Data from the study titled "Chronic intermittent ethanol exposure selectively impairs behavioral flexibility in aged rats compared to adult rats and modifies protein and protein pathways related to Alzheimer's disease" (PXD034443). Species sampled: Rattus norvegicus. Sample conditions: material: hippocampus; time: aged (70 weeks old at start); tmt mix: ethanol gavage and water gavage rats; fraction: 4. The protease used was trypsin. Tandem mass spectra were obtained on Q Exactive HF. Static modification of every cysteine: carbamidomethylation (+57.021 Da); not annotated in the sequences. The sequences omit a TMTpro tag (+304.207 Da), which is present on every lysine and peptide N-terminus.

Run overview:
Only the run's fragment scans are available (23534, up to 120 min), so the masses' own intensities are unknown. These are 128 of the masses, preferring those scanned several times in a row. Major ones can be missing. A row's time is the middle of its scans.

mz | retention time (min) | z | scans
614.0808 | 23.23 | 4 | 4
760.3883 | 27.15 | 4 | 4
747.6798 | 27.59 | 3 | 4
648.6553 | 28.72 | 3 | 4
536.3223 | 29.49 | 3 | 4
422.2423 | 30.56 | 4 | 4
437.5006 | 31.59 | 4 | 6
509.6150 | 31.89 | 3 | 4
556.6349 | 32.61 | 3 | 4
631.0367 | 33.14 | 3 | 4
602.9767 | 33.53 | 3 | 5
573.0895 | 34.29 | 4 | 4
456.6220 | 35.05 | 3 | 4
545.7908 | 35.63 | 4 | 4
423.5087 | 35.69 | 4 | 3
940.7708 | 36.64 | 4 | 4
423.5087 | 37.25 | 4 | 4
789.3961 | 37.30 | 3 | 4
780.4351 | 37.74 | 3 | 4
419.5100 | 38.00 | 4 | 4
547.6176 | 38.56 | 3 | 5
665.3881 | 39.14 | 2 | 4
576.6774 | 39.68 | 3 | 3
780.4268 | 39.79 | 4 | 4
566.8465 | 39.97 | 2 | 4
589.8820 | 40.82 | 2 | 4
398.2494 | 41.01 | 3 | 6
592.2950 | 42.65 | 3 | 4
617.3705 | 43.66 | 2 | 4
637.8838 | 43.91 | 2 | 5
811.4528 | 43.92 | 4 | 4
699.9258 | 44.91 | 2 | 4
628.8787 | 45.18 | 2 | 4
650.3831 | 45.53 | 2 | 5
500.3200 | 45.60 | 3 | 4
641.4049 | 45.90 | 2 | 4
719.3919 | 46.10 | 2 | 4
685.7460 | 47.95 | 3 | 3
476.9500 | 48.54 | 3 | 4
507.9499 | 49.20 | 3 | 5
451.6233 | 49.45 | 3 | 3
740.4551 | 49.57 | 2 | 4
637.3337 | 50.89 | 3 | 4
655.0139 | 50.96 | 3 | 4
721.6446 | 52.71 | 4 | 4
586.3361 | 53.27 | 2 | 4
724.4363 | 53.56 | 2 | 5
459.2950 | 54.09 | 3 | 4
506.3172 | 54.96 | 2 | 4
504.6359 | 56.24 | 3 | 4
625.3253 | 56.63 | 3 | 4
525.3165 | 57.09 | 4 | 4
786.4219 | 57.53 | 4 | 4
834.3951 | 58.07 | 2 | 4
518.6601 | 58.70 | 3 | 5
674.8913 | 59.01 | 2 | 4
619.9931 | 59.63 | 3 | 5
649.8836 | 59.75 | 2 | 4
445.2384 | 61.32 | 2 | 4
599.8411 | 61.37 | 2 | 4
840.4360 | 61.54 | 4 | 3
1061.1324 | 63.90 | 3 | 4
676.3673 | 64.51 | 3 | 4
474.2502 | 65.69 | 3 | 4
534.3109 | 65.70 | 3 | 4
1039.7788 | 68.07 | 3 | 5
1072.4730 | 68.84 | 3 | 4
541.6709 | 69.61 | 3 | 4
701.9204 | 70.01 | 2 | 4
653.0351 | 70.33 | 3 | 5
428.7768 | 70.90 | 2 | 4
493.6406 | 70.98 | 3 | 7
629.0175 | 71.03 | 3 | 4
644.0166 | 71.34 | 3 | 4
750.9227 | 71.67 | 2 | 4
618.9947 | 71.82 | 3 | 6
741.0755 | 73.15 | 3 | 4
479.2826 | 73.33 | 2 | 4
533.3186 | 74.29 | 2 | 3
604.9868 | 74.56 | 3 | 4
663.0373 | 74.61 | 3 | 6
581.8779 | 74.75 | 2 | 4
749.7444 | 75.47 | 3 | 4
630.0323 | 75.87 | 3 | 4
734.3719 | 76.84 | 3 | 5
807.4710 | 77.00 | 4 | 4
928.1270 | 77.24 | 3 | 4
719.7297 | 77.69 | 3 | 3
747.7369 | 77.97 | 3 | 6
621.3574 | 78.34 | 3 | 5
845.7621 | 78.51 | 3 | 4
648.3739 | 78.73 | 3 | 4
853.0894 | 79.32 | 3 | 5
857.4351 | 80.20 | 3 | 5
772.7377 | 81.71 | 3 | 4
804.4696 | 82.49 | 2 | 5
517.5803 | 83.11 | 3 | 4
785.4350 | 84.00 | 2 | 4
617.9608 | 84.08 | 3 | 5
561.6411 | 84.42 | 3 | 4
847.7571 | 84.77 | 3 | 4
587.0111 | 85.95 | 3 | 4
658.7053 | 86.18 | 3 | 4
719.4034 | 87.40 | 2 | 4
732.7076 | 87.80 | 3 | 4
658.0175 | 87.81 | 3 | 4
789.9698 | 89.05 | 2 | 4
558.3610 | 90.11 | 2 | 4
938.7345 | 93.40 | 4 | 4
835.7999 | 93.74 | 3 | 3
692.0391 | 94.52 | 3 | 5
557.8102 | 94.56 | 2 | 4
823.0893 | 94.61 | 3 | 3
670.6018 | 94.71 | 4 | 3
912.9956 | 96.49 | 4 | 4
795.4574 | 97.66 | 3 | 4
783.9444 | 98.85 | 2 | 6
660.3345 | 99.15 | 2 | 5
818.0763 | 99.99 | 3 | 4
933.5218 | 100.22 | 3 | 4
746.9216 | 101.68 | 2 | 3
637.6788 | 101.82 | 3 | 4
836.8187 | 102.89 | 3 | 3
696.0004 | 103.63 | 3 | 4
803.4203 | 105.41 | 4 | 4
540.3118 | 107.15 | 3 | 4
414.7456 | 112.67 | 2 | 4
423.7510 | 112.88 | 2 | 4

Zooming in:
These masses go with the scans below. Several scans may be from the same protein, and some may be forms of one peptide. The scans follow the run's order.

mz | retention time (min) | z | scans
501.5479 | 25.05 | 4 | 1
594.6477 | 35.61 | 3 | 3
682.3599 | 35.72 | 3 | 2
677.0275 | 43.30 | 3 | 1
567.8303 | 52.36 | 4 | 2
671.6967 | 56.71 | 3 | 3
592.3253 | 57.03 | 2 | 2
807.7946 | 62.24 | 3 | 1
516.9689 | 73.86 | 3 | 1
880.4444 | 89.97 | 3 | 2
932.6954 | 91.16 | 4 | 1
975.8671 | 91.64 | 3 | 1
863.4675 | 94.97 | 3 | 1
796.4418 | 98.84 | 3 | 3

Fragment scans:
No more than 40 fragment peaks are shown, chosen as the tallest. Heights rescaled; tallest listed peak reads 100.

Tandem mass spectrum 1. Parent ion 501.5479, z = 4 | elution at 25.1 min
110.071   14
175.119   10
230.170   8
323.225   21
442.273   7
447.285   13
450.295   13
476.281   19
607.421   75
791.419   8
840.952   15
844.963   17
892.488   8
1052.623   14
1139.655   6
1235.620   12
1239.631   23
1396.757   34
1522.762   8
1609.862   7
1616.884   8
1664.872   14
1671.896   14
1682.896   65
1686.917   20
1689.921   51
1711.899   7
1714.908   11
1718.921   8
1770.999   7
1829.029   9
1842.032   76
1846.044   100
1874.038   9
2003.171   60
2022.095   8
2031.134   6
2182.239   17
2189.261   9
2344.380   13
Best hit: KAEDSAADKR
How sure: fairly high, 90%
Could also be: none found
Fragment matches: 175.119 = y(1), 476.281 = y(6)²⁺, 607.421 = y(2), 1052.623 = b(4), 1139.655 = b(5), 1396.757 = b(8), 2003.171 = p

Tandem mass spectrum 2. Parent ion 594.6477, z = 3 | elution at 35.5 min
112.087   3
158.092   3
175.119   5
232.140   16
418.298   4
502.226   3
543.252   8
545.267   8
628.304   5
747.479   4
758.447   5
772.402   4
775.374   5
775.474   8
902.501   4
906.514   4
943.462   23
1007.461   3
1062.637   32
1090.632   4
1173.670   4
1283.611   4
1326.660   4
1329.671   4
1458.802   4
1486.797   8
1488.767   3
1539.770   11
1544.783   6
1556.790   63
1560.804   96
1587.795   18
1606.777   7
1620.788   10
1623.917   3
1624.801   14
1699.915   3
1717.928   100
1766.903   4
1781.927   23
Best hit: LSNRPAFM(+15.99)PSEGR
How sure: fairly high, 90%
Could also be: none found
Fragment matches: 112.087 = immonium R-NH3, 158.092 = y(1)-NH3, 175.119 = y(1), 232.140 = y(2), 418.298 = b(1), 545.267 = y(5), 628.304 = y(6)-CH4SO, 747.479 = a(4), 758.447 = b(4)-NH3, 775.374 = y(7)-CH4SO, 775.474 = b(4), 943.462 = y(9)-CH4SO, 1007.461 = y(9), 1062.637 = a(7), 1090.632 = b(7), 1173.670 = b(8)-CH4SO, 1486.797 = b(11)-CH4SO, 1781.927 = p

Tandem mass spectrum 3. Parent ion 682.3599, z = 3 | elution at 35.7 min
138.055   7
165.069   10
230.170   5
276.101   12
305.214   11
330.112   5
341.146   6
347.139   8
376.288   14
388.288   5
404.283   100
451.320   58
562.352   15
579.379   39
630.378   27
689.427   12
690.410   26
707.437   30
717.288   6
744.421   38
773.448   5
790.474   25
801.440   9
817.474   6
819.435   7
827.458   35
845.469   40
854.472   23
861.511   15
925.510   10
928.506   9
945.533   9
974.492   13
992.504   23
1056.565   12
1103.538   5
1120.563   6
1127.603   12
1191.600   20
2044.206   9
Best hit: VPENTM(+15.99)QAM(+15.99)QQK
How sure: high, 99%
Could also be: none found
Fragment matches: 276.101 = int(M(+15.99)Q), 305.214 = cleaved tag, 341.146 = int(PEN), 347.139 = int(M(+15.99)QA), 376.288 = a(1), 404.283 = b(1), 451.320 = y(1), 562.352 = y(2)-NH3, 579.379 = y(2), 630.378 = b(3), 689.427 = y(3)-H2O, 690.410 = y(3)-NH3, 707.437 = y(3), 717.288 = int(PENTM(+15.99)Q), 744.421 = b(4), 790.474 = y(4)-CH4SO, 817.474 = a(5), 827.458 = b(5)-H2O, 845.469 = b(5), 854.472 = y(4), 861.511 = y(5)-CH4SO, 925.510 = y(5), 928.506 = b(6)-CH4SO, 974.492 = b(6)-H2O, 992.504 = b(6), 1056.565 = b(7)-CH4SO, 1103.538 = b(7)-NH3, 1120.563 = b(7), 1127.603 = b(8)-CH4SO, 1191.600 = b(8)

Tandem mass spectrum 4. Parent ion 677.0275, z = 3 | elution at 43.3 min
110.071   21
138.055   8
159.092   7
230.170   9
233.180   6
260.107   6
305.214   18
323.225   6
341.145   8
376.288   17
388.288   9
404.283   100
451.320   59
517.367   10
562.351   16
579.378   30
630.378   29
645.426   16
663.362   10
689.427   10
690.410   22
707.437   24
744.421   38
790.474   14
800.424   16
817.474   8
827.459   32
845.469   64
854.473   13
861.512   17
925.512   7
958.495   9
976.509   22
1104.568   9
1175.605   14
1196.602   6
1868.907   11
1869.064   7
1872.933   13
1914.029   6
Relative to scan 3, this peptide measures about 16.00 Da lighter. Shared peaks include scan 3's b(3), b(4), b(5), y(1), y(2), y(3), y(4) and y(5). Moved by the same mass: scan 3's b(6) to 976.509, b(7) to 1104.568, b(8) to 1175.605.
Best hit: VPENTMQAM(+15.99)QQK
How sure: high, 99%
Could also be: none found
Fragment matches: 260.107 = int(MQ), 305.214 = cleaved tag, 341.145 = int(PEN), 376.288 = a(1), 404.283 = b(1), 451.320 = y(1), 562.351 = y(2)-NH3, 579.378 = y(2), 630.378 = b(3), 689.427 = y(3)-H2O, 690.410 = y(3)-NH3, 707.437 = y(3), 744.421 = b(4), 790.474 = y(4)-CH4SO, 817.474 = a(5), 827.459 = b(5)-H2O, 845.469 = b(5), 854.473 = y(4), 861.512 = y(5)-CH4SO, 925.512 = y(5), 958.495 = b(6)-H2O, 976.509 = b(6), 1104.568 = b(7), 1175.605 = b(8)

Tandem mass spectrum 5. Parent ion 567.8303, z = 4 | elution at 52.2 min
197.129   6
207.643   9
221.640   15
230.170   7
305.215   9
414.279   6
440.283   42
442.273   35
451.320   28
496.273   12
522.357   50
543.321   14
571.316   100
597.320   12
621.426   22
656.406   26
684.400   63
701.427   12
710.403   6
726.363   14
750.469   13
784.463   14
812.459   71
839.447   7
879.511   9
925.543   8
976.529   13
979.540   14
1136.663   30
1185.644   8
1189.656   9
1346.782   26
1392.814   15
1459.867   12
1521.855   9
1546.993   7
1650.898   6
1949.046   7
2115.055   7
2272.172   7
Best hit: unknown

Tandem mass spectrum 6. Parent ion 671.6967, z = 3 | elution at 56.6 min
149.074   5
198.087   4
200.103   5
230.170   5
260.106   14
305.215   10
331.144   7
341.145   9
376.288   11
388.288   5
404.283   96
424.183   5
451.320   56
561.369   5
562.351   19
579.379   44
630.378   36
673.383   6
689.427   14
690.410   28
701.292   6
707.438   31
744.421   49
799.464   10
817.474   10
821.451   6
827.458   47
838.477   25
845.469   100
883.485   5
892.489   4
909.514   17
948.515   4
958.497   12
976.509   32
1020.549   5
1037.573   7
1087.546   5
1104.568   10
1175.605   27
Compared with scan 4, the neutral mass is about 15.99 Da lighter. Shared peaks include scan 4's b(4), b(5), b(6), b(7), b(8), y(1), y(2) and y(3). Moved by the same mass: that scan's y(4) to 838.477, y(5) to 909.514.
Best hit: VPENTMQAMQQK
How sure: high, 99%
Could also be: none found
Fragment matches: 200.103 = int(QA), 260.106 = int(MQ), 305.215 = cleaved tag, 331.144 = int(MQA), 341.145 = int(PEN), 376.288 = a(1), 404.283 = b(1), 451.320 = y(1), 561.369 = y(2)-H2O, 562.351 = y(2)-NH3, 579.379 = y(2), 630.378 = b(3), 689.427 = y(3)-H2O, 690.410 = y(3)-NH3, 701.292 = int(PENTMQ), 707.438 = y(3), 744.421 = b(4), 817.474 = a(5), 821.451 = y(4)-NH3, 827.458 = b(5)-H2O, 838.477 = y(4), 845.469 = b(5), 892.489 = y(5)-NH3, 909.514 = y(5), 948.515 = a(6), 958.497 = b(6)-H2O, 976.509 = b(6), 1020.549 = y(6)-NH3, 1037.573 = y(6), 1087.546 = b(7)-NH3, 1104.568 = b(7), 1175.605 = b(8)

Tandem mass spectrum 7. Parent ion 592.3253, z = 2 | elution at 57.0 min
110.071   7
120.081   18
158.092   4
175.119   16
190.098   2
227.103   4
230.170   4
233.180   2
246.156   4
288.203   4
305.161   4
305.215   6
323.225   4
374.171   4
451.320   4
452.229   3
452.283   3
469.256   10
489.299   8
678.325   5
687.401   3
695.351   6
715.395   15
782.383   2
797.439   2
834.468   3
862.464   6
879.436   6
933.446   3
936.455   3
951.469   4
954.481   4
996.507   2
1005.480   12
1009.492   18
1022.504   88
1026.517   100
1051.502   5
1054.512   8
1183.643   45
Best hit: PSPEFFR
How sure: high, 99%
Could also be: none found
Fragment matches: 120.081 = immonium F, 158.092 = y(1)-NH3, 175.119 = y(1), 305.161 = y(2)-NH3, 305.215 = cleaved tag, 374.171 = int(PEF), 452.229 = y(3)-NH3, 469.256 = y(3), 489.299 = b(2), 678.325 = y(5)-NH3, 687.401 = a(4), 695.351 = y(5), 715.395 = b(4), 782.383 = y(6), 834.468 = a(5), 862.464 = b(5), 1183.643 = p

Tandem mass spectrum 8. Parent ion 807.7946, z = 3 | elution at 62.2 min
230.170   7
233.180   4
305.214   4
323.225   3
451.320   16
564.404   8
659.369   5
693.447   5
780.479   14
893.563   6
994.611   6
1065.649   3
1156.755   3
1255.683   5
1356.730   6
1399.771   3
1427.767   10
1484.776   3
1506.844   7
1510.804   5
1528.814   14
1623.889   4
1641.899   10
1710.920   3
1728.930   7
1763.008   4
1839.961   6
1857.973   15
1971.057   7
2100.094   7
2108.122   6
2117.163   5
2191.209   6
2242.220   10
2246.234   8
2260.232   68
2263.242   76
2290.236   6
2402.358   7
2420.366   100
Best hit: Q(-17.03)KDYETATLSEIK
How sure: medium, 70%
Could also be: other (very low, 30%)
Fragment matches: 305.214 = cleaved tag, 451.320 = y(1), 564.404 = y(2), 693.447 = y(3), 780.479 = y(4), 893.563 = y(5), 994.611 = y(6), 1065.649 = y(7), 1255.683 = b(5), 1356.730 = b(6), 1399.771 = a(7), 1427.767 = b(7), 1510.804 = b(8)-H2O, 1528.814 = b(8), 1623.889 = b(9)-H2O, 1641.899 = b(9), 1710.920 = b(10)-H2O, 1728.930 = b(10), 1839.961 = b(11)-H2O, 1857.973 = b(11), 1971.057 = b(12)

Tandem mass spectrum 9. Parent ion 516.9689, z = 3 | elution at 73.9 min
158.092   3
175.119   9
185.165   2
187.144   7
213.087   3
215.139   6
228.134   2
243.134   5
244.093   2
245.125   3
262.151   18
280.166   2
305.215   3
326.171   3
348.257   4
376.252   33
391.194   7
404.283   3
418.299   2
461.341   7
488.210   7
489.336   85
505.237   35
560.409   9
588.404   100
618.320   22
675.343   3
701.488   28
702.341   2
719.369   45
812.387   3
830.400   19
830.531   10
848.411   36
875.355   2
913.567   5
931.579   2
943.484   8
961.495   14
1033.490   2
Best hit: ALVLETLNESR
How sure: high, 99%
Could also be: none found
Fragment matches: 158.092 = y(1)-NH3, 175.119 = y(1), 187.144 = int(TL-CO), 215.139 = int(TL), 228.134 = int(LN), 243.134 = int(LE), 244.093 = int(NE), 245.125 = y(2)-NH3, 262.151 = y(2), 305.215 = cleaved tag, 348.257 = a(1), 376.252 = b(1), 391.194 = y(3), 461.341 = a(2), 488.210 = y(4)-NH3, 489.336 = b(2), 505.237 = y(4), 560.409 = a(3), 588.404 = b(3), 618.320 = y(5), 701.488 = b(4), 702.341 = y(6)-NH3, 719.369 = y(6), 830.400 = y(7)-H2O, 830.531 = b(5), 848.411 = y(7), 913.567 = b(6)-H2O, 931.579 = b(6), 943.484 = y(8)-H2O, 961.495 = y(8)

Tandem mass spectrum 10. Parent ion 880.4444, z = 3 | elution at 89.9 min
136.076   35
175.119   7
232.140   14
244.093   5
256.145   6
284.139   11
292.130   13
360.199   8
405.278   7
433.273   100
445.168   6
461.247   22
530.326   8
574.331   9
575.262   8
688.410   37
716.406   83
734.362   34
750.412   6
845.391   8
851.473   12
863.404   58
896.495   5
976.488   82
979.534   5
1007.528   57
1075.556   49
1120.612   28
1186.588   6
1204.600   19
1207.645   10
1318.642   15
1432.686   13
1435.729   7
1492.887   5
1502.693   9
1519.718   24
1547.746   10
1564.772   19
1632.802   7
Best hit: QPWYQLSNNEVIECITQGR
How sure: high, 99%
Could also be: none found
Fragment matches: 136.076 = immonium Y, 175.119 = y(1), 232.140 = y(2), 244.093 = int(NE), 256.145 = int(PW-CO), 284.139 = int(PW), 292.130 = int(YQ), 360.199 = y(3), 405.278 = a(1), 433.273 = b(1), 445.168 = int(SNNE), 461.247 = y(4), 530.326 = b(2), 574.331 = y(5), 575.262 = int(PWYQ), 688.410 = a(3), 716.406 = b(3), 734.362 = y(6), 845.391 = y(7)-H2O, 863.404 = y(7), 976.488 = y(8), 979.534 = a(5), 1007.528 = b(5), 1075.556 = y(9), 1120.612 = b(6), 1186.588 = y(10)-H2O, 1204.600 = y(10), 1207.645 = b(7), 1318.642 = y(11), 1432.686 = y(12), 1435.729 = b(9), 1502.693 = y(13)-NH3, 1519.718 = y(13), 1547.746 = b(10)-NH3, 1564.772 = b(10), 1632.802 = y(14)

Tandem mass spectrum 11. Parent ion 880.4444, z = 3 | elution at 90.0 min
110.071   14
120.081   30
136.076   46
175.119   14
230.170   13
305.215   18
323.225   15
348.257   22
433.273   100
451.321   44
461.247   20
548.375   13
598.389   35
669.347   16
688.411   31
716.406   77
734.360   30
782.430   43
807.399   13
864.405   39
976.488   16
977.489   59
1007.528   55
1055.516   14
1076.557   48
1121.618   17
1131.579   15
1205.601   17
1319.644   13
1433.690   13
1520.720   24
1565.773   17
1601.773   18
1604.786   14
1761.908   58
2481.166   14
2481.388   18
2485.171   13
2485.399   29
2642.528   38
The same precursor as scan 10 and at about the same time. Recurring here: scan 10's b(1), b(3), b(5), y(1), y(4), y(6) and y(8).
Best hit: QPWYQLSNNEVIECITQGR
How sure: fairly high, 90%
Could also be: none found
Fragment matches: 136.076 = immonium Y, 175.119 = y(1), 305.215 = cleaved tag, 433.273 = b(1), 461.247 = y(4), 688.411 = a(3), 716.406 = b(3), 734.360 = y(6), 976.488 = y(8), 1007.528 = b(5)

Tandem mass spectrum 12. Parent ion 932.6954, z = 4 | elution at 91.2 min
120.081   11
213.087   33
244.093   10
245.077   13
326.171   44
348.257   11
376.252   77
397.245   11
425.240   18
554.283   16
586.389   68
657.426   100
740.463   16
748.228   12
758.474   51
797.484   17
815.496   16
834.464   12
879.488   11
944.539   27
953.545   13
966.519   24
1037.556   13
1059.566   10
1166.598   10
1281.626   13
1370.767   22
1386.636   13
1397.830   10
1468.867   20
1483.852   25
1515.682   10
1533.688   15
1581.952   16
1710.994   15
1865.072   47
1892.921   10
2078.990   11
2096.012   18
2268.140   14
Best hit: APLATGEDDDDEVPDLVENFDEASKNEAN
How sure: fairly high, 95%
Could also be: none found
Fragment matches: 120.081 = immonium F, 213.087 = int(PD), 244.093 = int(EN), 245.077 = int(ED), 326.171 = int(EVP), 348.257 = a(1), 376.252 = b(1), 425.240 = int(VPDL), 554.283 = int(PDLVE), 586.389 = b(3), 657.426 = b(4), 740.463 = b(5)-H2O, 758.474 = b(5), 797.484 = b(6)-H2O, 815.496 = b(6), 879.488 = y(5), 944.539 = b(7), 966.519 = y(6), 1037.556 = y(7), 1059.566 = b(8), 1166.598 = y(8), 1281.626 = y(9), 1386.636 = b(11)-H2O, 1515.682 = b(12)-H2O, 1533.688 = b(12), 2078.990 = y(16)-NH3, 2096.012 = y(16)

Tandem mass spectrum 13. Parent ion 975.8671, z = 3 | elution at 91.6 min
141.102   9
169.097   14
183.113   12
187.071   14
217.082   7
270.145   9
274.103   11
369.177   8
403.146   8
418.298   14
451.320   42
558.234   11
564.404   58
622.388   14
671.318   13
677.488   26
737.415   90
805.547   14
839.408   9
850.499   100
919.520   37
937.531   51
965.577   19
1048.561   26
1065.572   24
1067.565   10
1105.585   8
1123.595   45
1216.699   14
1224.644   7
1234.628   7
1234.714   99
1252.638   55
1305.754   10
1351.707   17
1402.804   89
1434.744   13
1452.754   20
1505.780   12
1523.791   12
Best hit: LGFDISEGEVTAPAPATCQILK
How sure: high, 99%
Could also be: none found
Fragment matches: 141.102 = int(AP-CO), 169.097 = int(AP), 187.071 = int(EG), 217.082 = int(SE), 270.145 = int(TAP), 274.103 = int(SEG), 403.146 = int(SEGE), 418.298 = b(1), 451.320 = y(1), 558.234 = int(PATCQ), 564.404 = y(2), 622.388 = b(3), 671.318 = int(PATCQI), 677.488 = y(3), 737.415 = b(4), 805.547 = y(4), 850.499 = b(5), 919.520 = b(6)-H2O, 937.531 = b(6), 965.577 = y(5), 1048.561 = b(7)-H2O, 1105.585 = b(8)-H2O, 1123.595 = b(8), 1216.699 = y(8)-H2O, 1224.644 = a(9), 1234.628 = b(9)-H2O, 1234.714 = y(8), 1252.638 = b(9), 1305.754 = y(9), 1351.707 = b(10), 1402.804 = y(10), 1434.744 = b(11)-H2O, 1452.754 = b(11), 1505.780 = b(12)-H2O, 1523.791 = b(12)

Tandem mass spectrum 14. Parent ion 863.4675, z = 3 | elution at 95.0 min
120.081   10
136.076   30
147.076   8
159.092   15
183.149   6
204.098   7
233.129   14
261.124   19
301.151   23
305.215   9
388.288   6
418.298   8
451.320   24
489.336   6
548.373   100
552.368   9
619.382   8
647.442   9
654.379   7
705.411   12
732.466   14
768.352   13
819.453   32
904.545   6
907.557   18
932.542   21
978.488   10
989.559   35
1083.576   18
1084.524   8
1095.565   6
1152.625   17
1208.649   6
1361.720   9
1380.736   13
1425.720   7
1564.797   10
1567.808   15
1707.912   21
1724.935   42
Best hit: LATDNIGYIDWDPYVPK
How sure: high, 99%
Could also be: none found
Fragment matches: 136.076 = immonium Y, 159.092 = immonium W, 233.129 = int(PY-CO), 261.124 = int(PY), 305.215 = cleaved tag, 418.298 = b(1), 451.320 = y(1), 489.336 = b(2), 548.373 = y(2), 647.442 = y(3), 705.411 = b(4), 819.453 = b(5), 904.545 = a(6), 907.557 = y(5), 932.542 = b(6), 989.559 = b(7), 1152.625 = b(8), 1380.736 = b(10)

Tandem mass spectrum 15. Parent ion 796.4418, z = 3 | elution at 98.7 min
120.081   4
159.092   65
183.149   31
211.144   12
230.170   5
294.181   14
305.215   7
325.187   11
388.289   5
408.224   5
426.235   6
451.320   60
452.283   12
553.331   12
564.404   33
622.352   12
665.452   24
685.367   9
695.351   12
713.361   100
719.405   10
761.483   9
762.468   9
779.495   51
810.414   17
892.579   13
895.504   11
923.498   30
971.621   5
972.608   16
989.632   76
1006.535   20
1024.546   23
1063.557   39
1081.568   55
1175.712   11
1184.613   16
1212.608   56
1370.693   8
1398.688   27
Best hit: FTCPLTGMWPINTLK
How sure: high, 99%
Could also be: none found
Fragment matches: 120.081 = immonium F, 159.092 = immonium W, 183.149 = int(PL-CO), 211.144 = int(PL), 305.215 = cleaved tag, 325.187 = int(PIN), 426.235 = int(PINT), 451.320 = y(1), 452.283 = b(1), 553.331 = b(2), 564.404 = y(2), 665.452 = y(3), 685.367 = a(3), 695.351 = b(3)-H2O, 713.361 = b(3), 761.483 = y(4)-H2O, 762.468 = y(4)-NH3, 779.495 = y(4), 810.414 = b(4), 892.579 = y(5), 895.504 = a(5), 923.498 = b(5), 971.621 = y(6)-H2O, 972.608 = y(6)-NH3, 989.632 = y(6), 1006.535 = b(6)-H2O, 1024.546 = b(6), 1063.557 = b(7)-H2O, 1081.568 = b(7), 1175.712 = y(7), 1184.613 = a(8), 1212.608 = b(8), 1370.693 = a(9), 1398.688 = b(9)

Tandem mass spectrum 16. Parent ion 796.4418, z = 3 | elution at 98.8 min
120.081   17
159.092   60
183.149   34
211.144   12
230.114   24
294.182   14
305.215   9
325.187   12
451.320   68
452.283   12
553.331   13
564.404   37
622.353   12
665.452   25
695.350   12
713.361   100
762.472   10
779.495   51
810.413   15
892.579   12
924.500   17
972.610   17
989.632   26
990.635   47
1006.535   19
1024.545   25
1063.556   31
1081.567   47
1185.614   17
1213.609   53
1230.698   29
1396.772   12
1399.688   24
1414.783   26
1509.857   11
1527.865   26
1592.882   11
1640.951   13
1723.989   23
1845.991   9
Same precursor as scan 15 and at about the same time. Recurring here: scan 15's b(6), b(7), y(1), y(2), y(3), y(4), y(5) and y(6).
Best hit: FTCPLTGMWPINTLK
How sure: high, 99%
Could also be: none found
Fragment matches: 120.081 = immonium F, 159.092 = immonium W, 183.149 = int(PL-CO), 211.144 = int(PL), 305.215 = cleaved tag, 325.187 = int(PIN), 451.320 = y(1), 452.283 = b(1), 553.331 = b(2), 564.404 = y(2), 665.452 = y(3), 695.350 = b(3)-H2O, 713.361 = b(3), 762.472 = y(4)-NH3, 779.495 = y(4), 810.413 = b(4), 892.579 = y(5), 972.610 = y(6)-NH3, 989.632 = y(6), 1006.535 = b(6)-H2O, 1024.545 = b(6), 1063.556 = b(7)-H2O, 1081.567 = b(7)

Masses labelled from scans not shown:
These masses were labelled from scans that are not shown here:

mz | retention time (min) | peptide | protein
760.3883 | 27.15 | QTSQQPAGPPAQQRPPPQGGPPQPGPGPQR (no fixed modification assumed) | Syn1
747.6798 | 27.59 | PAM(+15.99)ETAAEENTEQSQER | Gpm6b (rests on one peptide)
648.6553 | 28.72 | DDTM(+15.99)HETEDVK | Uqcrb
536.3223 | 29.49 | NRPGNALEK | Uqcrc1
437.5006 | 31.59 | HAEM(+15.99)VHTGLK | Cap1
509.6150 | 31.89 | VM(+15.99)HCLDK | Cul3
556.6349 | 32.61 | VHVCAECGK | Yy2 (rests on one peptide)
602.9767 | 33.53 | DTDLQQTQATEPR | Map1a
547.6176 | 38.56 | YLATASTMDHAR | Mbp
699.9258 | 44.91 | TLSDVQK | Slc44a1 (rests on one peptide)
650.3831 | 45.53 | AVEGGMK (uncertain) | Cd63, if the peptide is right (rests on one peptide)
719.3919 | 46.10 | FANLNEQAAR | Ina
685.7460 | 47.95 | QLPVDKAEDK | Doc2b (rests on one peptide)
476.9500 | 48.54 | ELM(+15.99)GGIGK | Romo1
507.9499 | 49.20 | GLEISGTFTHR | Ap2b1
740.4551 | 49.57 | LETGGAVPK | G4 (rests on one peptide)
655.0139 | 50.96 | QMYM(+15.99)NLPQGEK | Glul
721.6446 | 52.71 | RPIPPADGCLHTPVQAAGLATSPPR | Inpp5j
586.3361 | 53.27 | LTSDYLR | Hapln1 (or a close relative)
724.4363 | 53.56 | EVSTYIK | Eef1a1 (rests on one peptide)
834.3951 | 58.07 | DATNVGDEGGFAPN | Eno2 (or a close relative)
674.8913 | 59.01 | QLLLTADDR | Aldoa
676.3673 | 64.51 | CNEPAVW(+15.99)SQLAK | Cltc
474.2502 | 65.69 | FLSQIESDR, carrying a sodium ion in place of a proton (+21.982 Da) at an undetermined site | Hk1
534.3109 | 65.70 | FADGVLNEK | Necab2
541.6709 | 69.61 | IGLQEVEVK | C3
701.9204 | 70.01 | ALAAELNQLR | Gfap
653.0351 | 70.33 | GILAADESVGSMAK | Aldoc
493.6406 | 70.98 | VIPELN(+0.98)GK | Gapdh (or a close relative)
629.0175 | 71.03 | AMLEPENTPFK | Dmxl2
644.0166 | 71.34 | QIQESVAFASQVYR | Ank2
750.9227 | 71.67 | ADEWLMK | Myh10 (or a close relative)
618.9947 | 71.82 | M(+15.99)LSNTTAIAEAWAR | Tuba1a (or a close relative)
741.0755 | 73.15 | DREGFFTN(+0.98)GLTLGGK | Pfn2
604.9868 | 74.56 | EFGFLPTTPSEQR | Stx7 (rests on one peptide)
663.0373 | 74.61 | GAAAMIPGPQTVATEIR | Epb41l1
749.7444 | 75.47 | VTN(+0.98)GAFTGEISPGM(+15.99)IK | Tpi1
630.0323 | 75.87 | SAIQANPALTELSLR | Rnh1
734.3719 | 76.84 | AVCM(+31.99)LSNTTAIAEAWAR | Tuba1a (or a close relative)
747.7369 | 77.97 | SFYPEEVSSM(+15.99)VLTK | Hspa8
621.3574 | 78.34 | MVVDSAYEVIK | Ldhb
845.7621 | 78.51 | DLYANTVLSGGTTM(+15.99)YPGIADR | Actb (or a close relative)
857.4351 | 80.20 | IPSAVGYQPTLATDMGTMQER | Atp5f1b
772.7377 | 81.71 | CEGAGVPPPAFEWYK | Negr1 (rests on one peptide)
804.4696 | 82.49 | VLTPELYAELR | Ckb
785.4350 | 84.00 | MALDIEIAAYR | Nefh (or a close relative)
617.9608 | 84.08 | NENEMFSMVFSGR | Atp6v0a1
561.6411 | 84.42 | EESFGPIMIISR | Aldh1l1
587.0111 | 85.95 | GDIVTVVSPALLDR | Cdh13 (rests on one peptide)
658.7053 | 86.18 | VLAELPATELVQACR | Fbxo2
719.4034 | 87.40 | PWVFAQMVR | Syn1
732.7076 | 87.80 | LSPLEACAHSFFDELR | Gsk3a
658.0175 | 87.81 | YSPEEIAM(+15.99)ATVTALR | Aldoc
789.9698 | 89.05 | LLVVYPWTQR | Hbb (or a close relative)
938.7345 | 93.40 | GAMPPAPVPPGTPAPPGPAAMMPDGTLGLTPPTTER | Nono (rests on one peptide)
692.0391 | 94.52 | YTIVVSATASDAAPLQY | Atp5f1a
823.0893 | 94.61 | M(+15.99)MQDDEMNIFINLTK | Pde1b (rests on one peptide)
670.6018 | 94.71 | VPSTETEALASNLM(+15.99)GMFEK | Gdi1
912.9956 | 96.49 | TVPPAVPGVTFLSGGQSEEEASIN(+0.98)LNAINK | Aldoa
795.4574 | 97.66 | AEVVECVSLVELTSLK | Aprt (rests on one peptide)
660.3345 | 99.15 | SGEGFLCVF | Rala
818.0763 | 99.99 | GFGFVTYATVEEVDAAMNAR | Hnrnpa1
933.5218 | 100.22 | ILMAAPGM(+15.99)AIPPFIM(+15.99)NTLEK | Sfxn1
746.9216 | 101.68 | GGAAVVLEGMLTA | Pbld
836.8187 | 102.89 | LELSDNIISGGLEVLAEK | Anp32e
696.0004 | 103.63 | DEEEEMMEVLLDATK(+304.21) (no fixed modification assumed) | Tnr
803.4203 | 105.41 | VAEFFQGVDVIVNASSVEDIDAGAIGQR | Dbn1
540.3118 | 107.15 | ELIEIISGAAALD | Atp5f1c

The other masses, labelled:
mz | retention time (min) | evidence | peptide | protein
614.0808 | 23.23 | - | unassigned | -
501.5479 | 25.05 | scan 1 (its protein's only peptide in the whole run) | KAEDSAADKR | Mdn1 (rests on one peptide)
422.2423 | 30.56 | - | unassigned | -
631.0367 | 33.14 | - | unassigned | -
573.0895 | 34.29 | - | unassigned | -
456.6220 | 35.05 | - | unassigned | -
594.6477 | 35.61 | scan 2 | LSNRPAFM(+15.99)PSEGR | Actn1 (or a close relative)
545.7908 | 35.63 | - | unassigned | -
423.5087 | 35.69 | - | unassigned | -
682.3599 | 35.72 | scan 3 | VPENTM(+15.99)QAM(+15.99)QQK | Actn1
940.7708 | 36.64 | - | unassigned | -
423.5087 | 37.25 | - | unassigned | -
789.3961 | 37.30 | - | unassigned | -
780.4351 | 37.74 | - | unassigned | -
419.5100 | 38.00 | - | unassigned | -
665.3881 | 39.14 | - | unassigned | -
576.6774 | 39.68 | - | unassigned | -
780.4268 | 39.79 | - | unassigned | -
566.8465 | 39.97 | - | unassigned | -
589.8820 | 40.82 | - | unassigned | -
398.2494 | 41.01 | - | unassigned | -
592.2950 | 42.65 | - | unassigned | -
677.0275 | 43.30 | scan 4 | VPENTMQAM(+15.99)QQK | Actn1
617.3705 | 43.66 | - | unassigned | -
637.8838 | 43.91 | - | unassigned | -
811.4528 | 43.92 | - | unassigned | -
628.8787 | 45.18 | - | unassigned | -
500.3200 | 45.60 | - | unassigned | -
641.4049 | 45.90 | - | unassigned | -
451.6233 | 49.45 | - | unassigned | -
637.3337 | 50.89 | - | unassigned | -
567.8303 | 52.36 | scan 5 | unassigned | -
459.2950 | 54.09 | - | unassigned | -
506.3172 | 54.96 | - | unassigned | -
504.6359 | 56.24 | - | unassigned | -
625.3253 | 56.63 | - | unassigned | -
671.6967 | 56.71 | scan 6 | VPENTMQAMQQK | Actn1
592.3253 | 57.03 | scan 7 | PSPEFFR | Lhpp
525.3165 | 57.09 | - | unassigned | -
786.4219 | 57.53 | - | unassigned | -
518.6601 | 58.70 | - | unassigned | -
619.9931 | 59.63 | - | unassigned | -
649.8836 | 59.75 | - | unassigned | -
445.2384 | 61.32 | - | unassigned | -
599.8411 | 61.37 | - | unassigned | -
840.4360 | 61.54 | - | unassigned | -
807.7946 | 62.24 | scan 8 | Q(-17.03)KDYETATLSEIK (uncertain) | Actn1, if the peptide is right
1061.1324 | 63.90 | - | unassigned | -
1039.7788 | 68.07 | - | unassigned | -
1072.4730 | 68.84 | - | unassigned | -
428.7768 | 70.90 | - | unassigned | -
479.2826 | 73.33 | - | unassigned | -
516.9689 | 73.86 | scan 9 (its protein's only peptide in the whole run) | ALVLETLNESR | Rusf1 (rests on one peptide)
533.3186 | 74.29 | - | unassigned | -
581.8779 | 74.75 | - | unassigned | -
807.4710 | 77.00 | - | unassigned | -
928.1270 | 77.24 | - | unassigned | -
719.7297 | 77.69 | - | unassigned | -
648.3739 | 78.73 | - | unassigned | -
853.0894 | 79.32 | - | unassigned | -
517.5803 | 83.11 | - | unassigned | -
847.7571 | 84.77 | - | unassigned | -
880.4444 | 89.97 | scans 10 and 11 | QPWYQLSNNEVIECITQGR | Ntrk2
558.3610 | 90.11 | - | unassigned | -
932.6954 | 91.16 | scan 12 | APLATGEDDDDEVPDLVENFDEASKNEAN | Btf3
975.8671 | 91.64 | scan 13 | LGFDISEGEVTAPAPATCQILK | Lhpp
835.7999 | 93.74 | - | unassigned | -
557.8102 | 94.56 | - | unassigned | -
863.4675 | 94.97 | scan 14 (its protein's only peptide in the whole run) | LATDNIGYIDWDPYVPK | Psme4 (rests on one peptide)
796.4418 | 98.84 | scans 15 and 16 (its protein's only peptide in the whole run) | FTCPLTGMWPINTLK | Apoh (rests on one peptide)
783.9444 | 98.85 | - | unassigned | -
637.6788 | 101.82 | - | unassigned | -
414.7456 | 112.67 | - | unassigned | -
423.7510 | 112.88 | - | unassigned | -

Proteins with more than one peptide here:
- Scans 2, 3, 4 and 6: 2 peptides of Alpha-actinin-1 (Actn1, Q9Z1P2). These scans cover residues 301-312 and 347-359 of its 892 residues. 1 of the peptides could also come from a close relative. Scan 8 may belong here too.
- Scans 7 and 13: 2 peptides of Phospholysine phosphohistidine inorganic pyrophosphate phosphatase (Lhpp, Q5I0D5). These scans cover residues 71-92 and 190-196 of its 270 residues.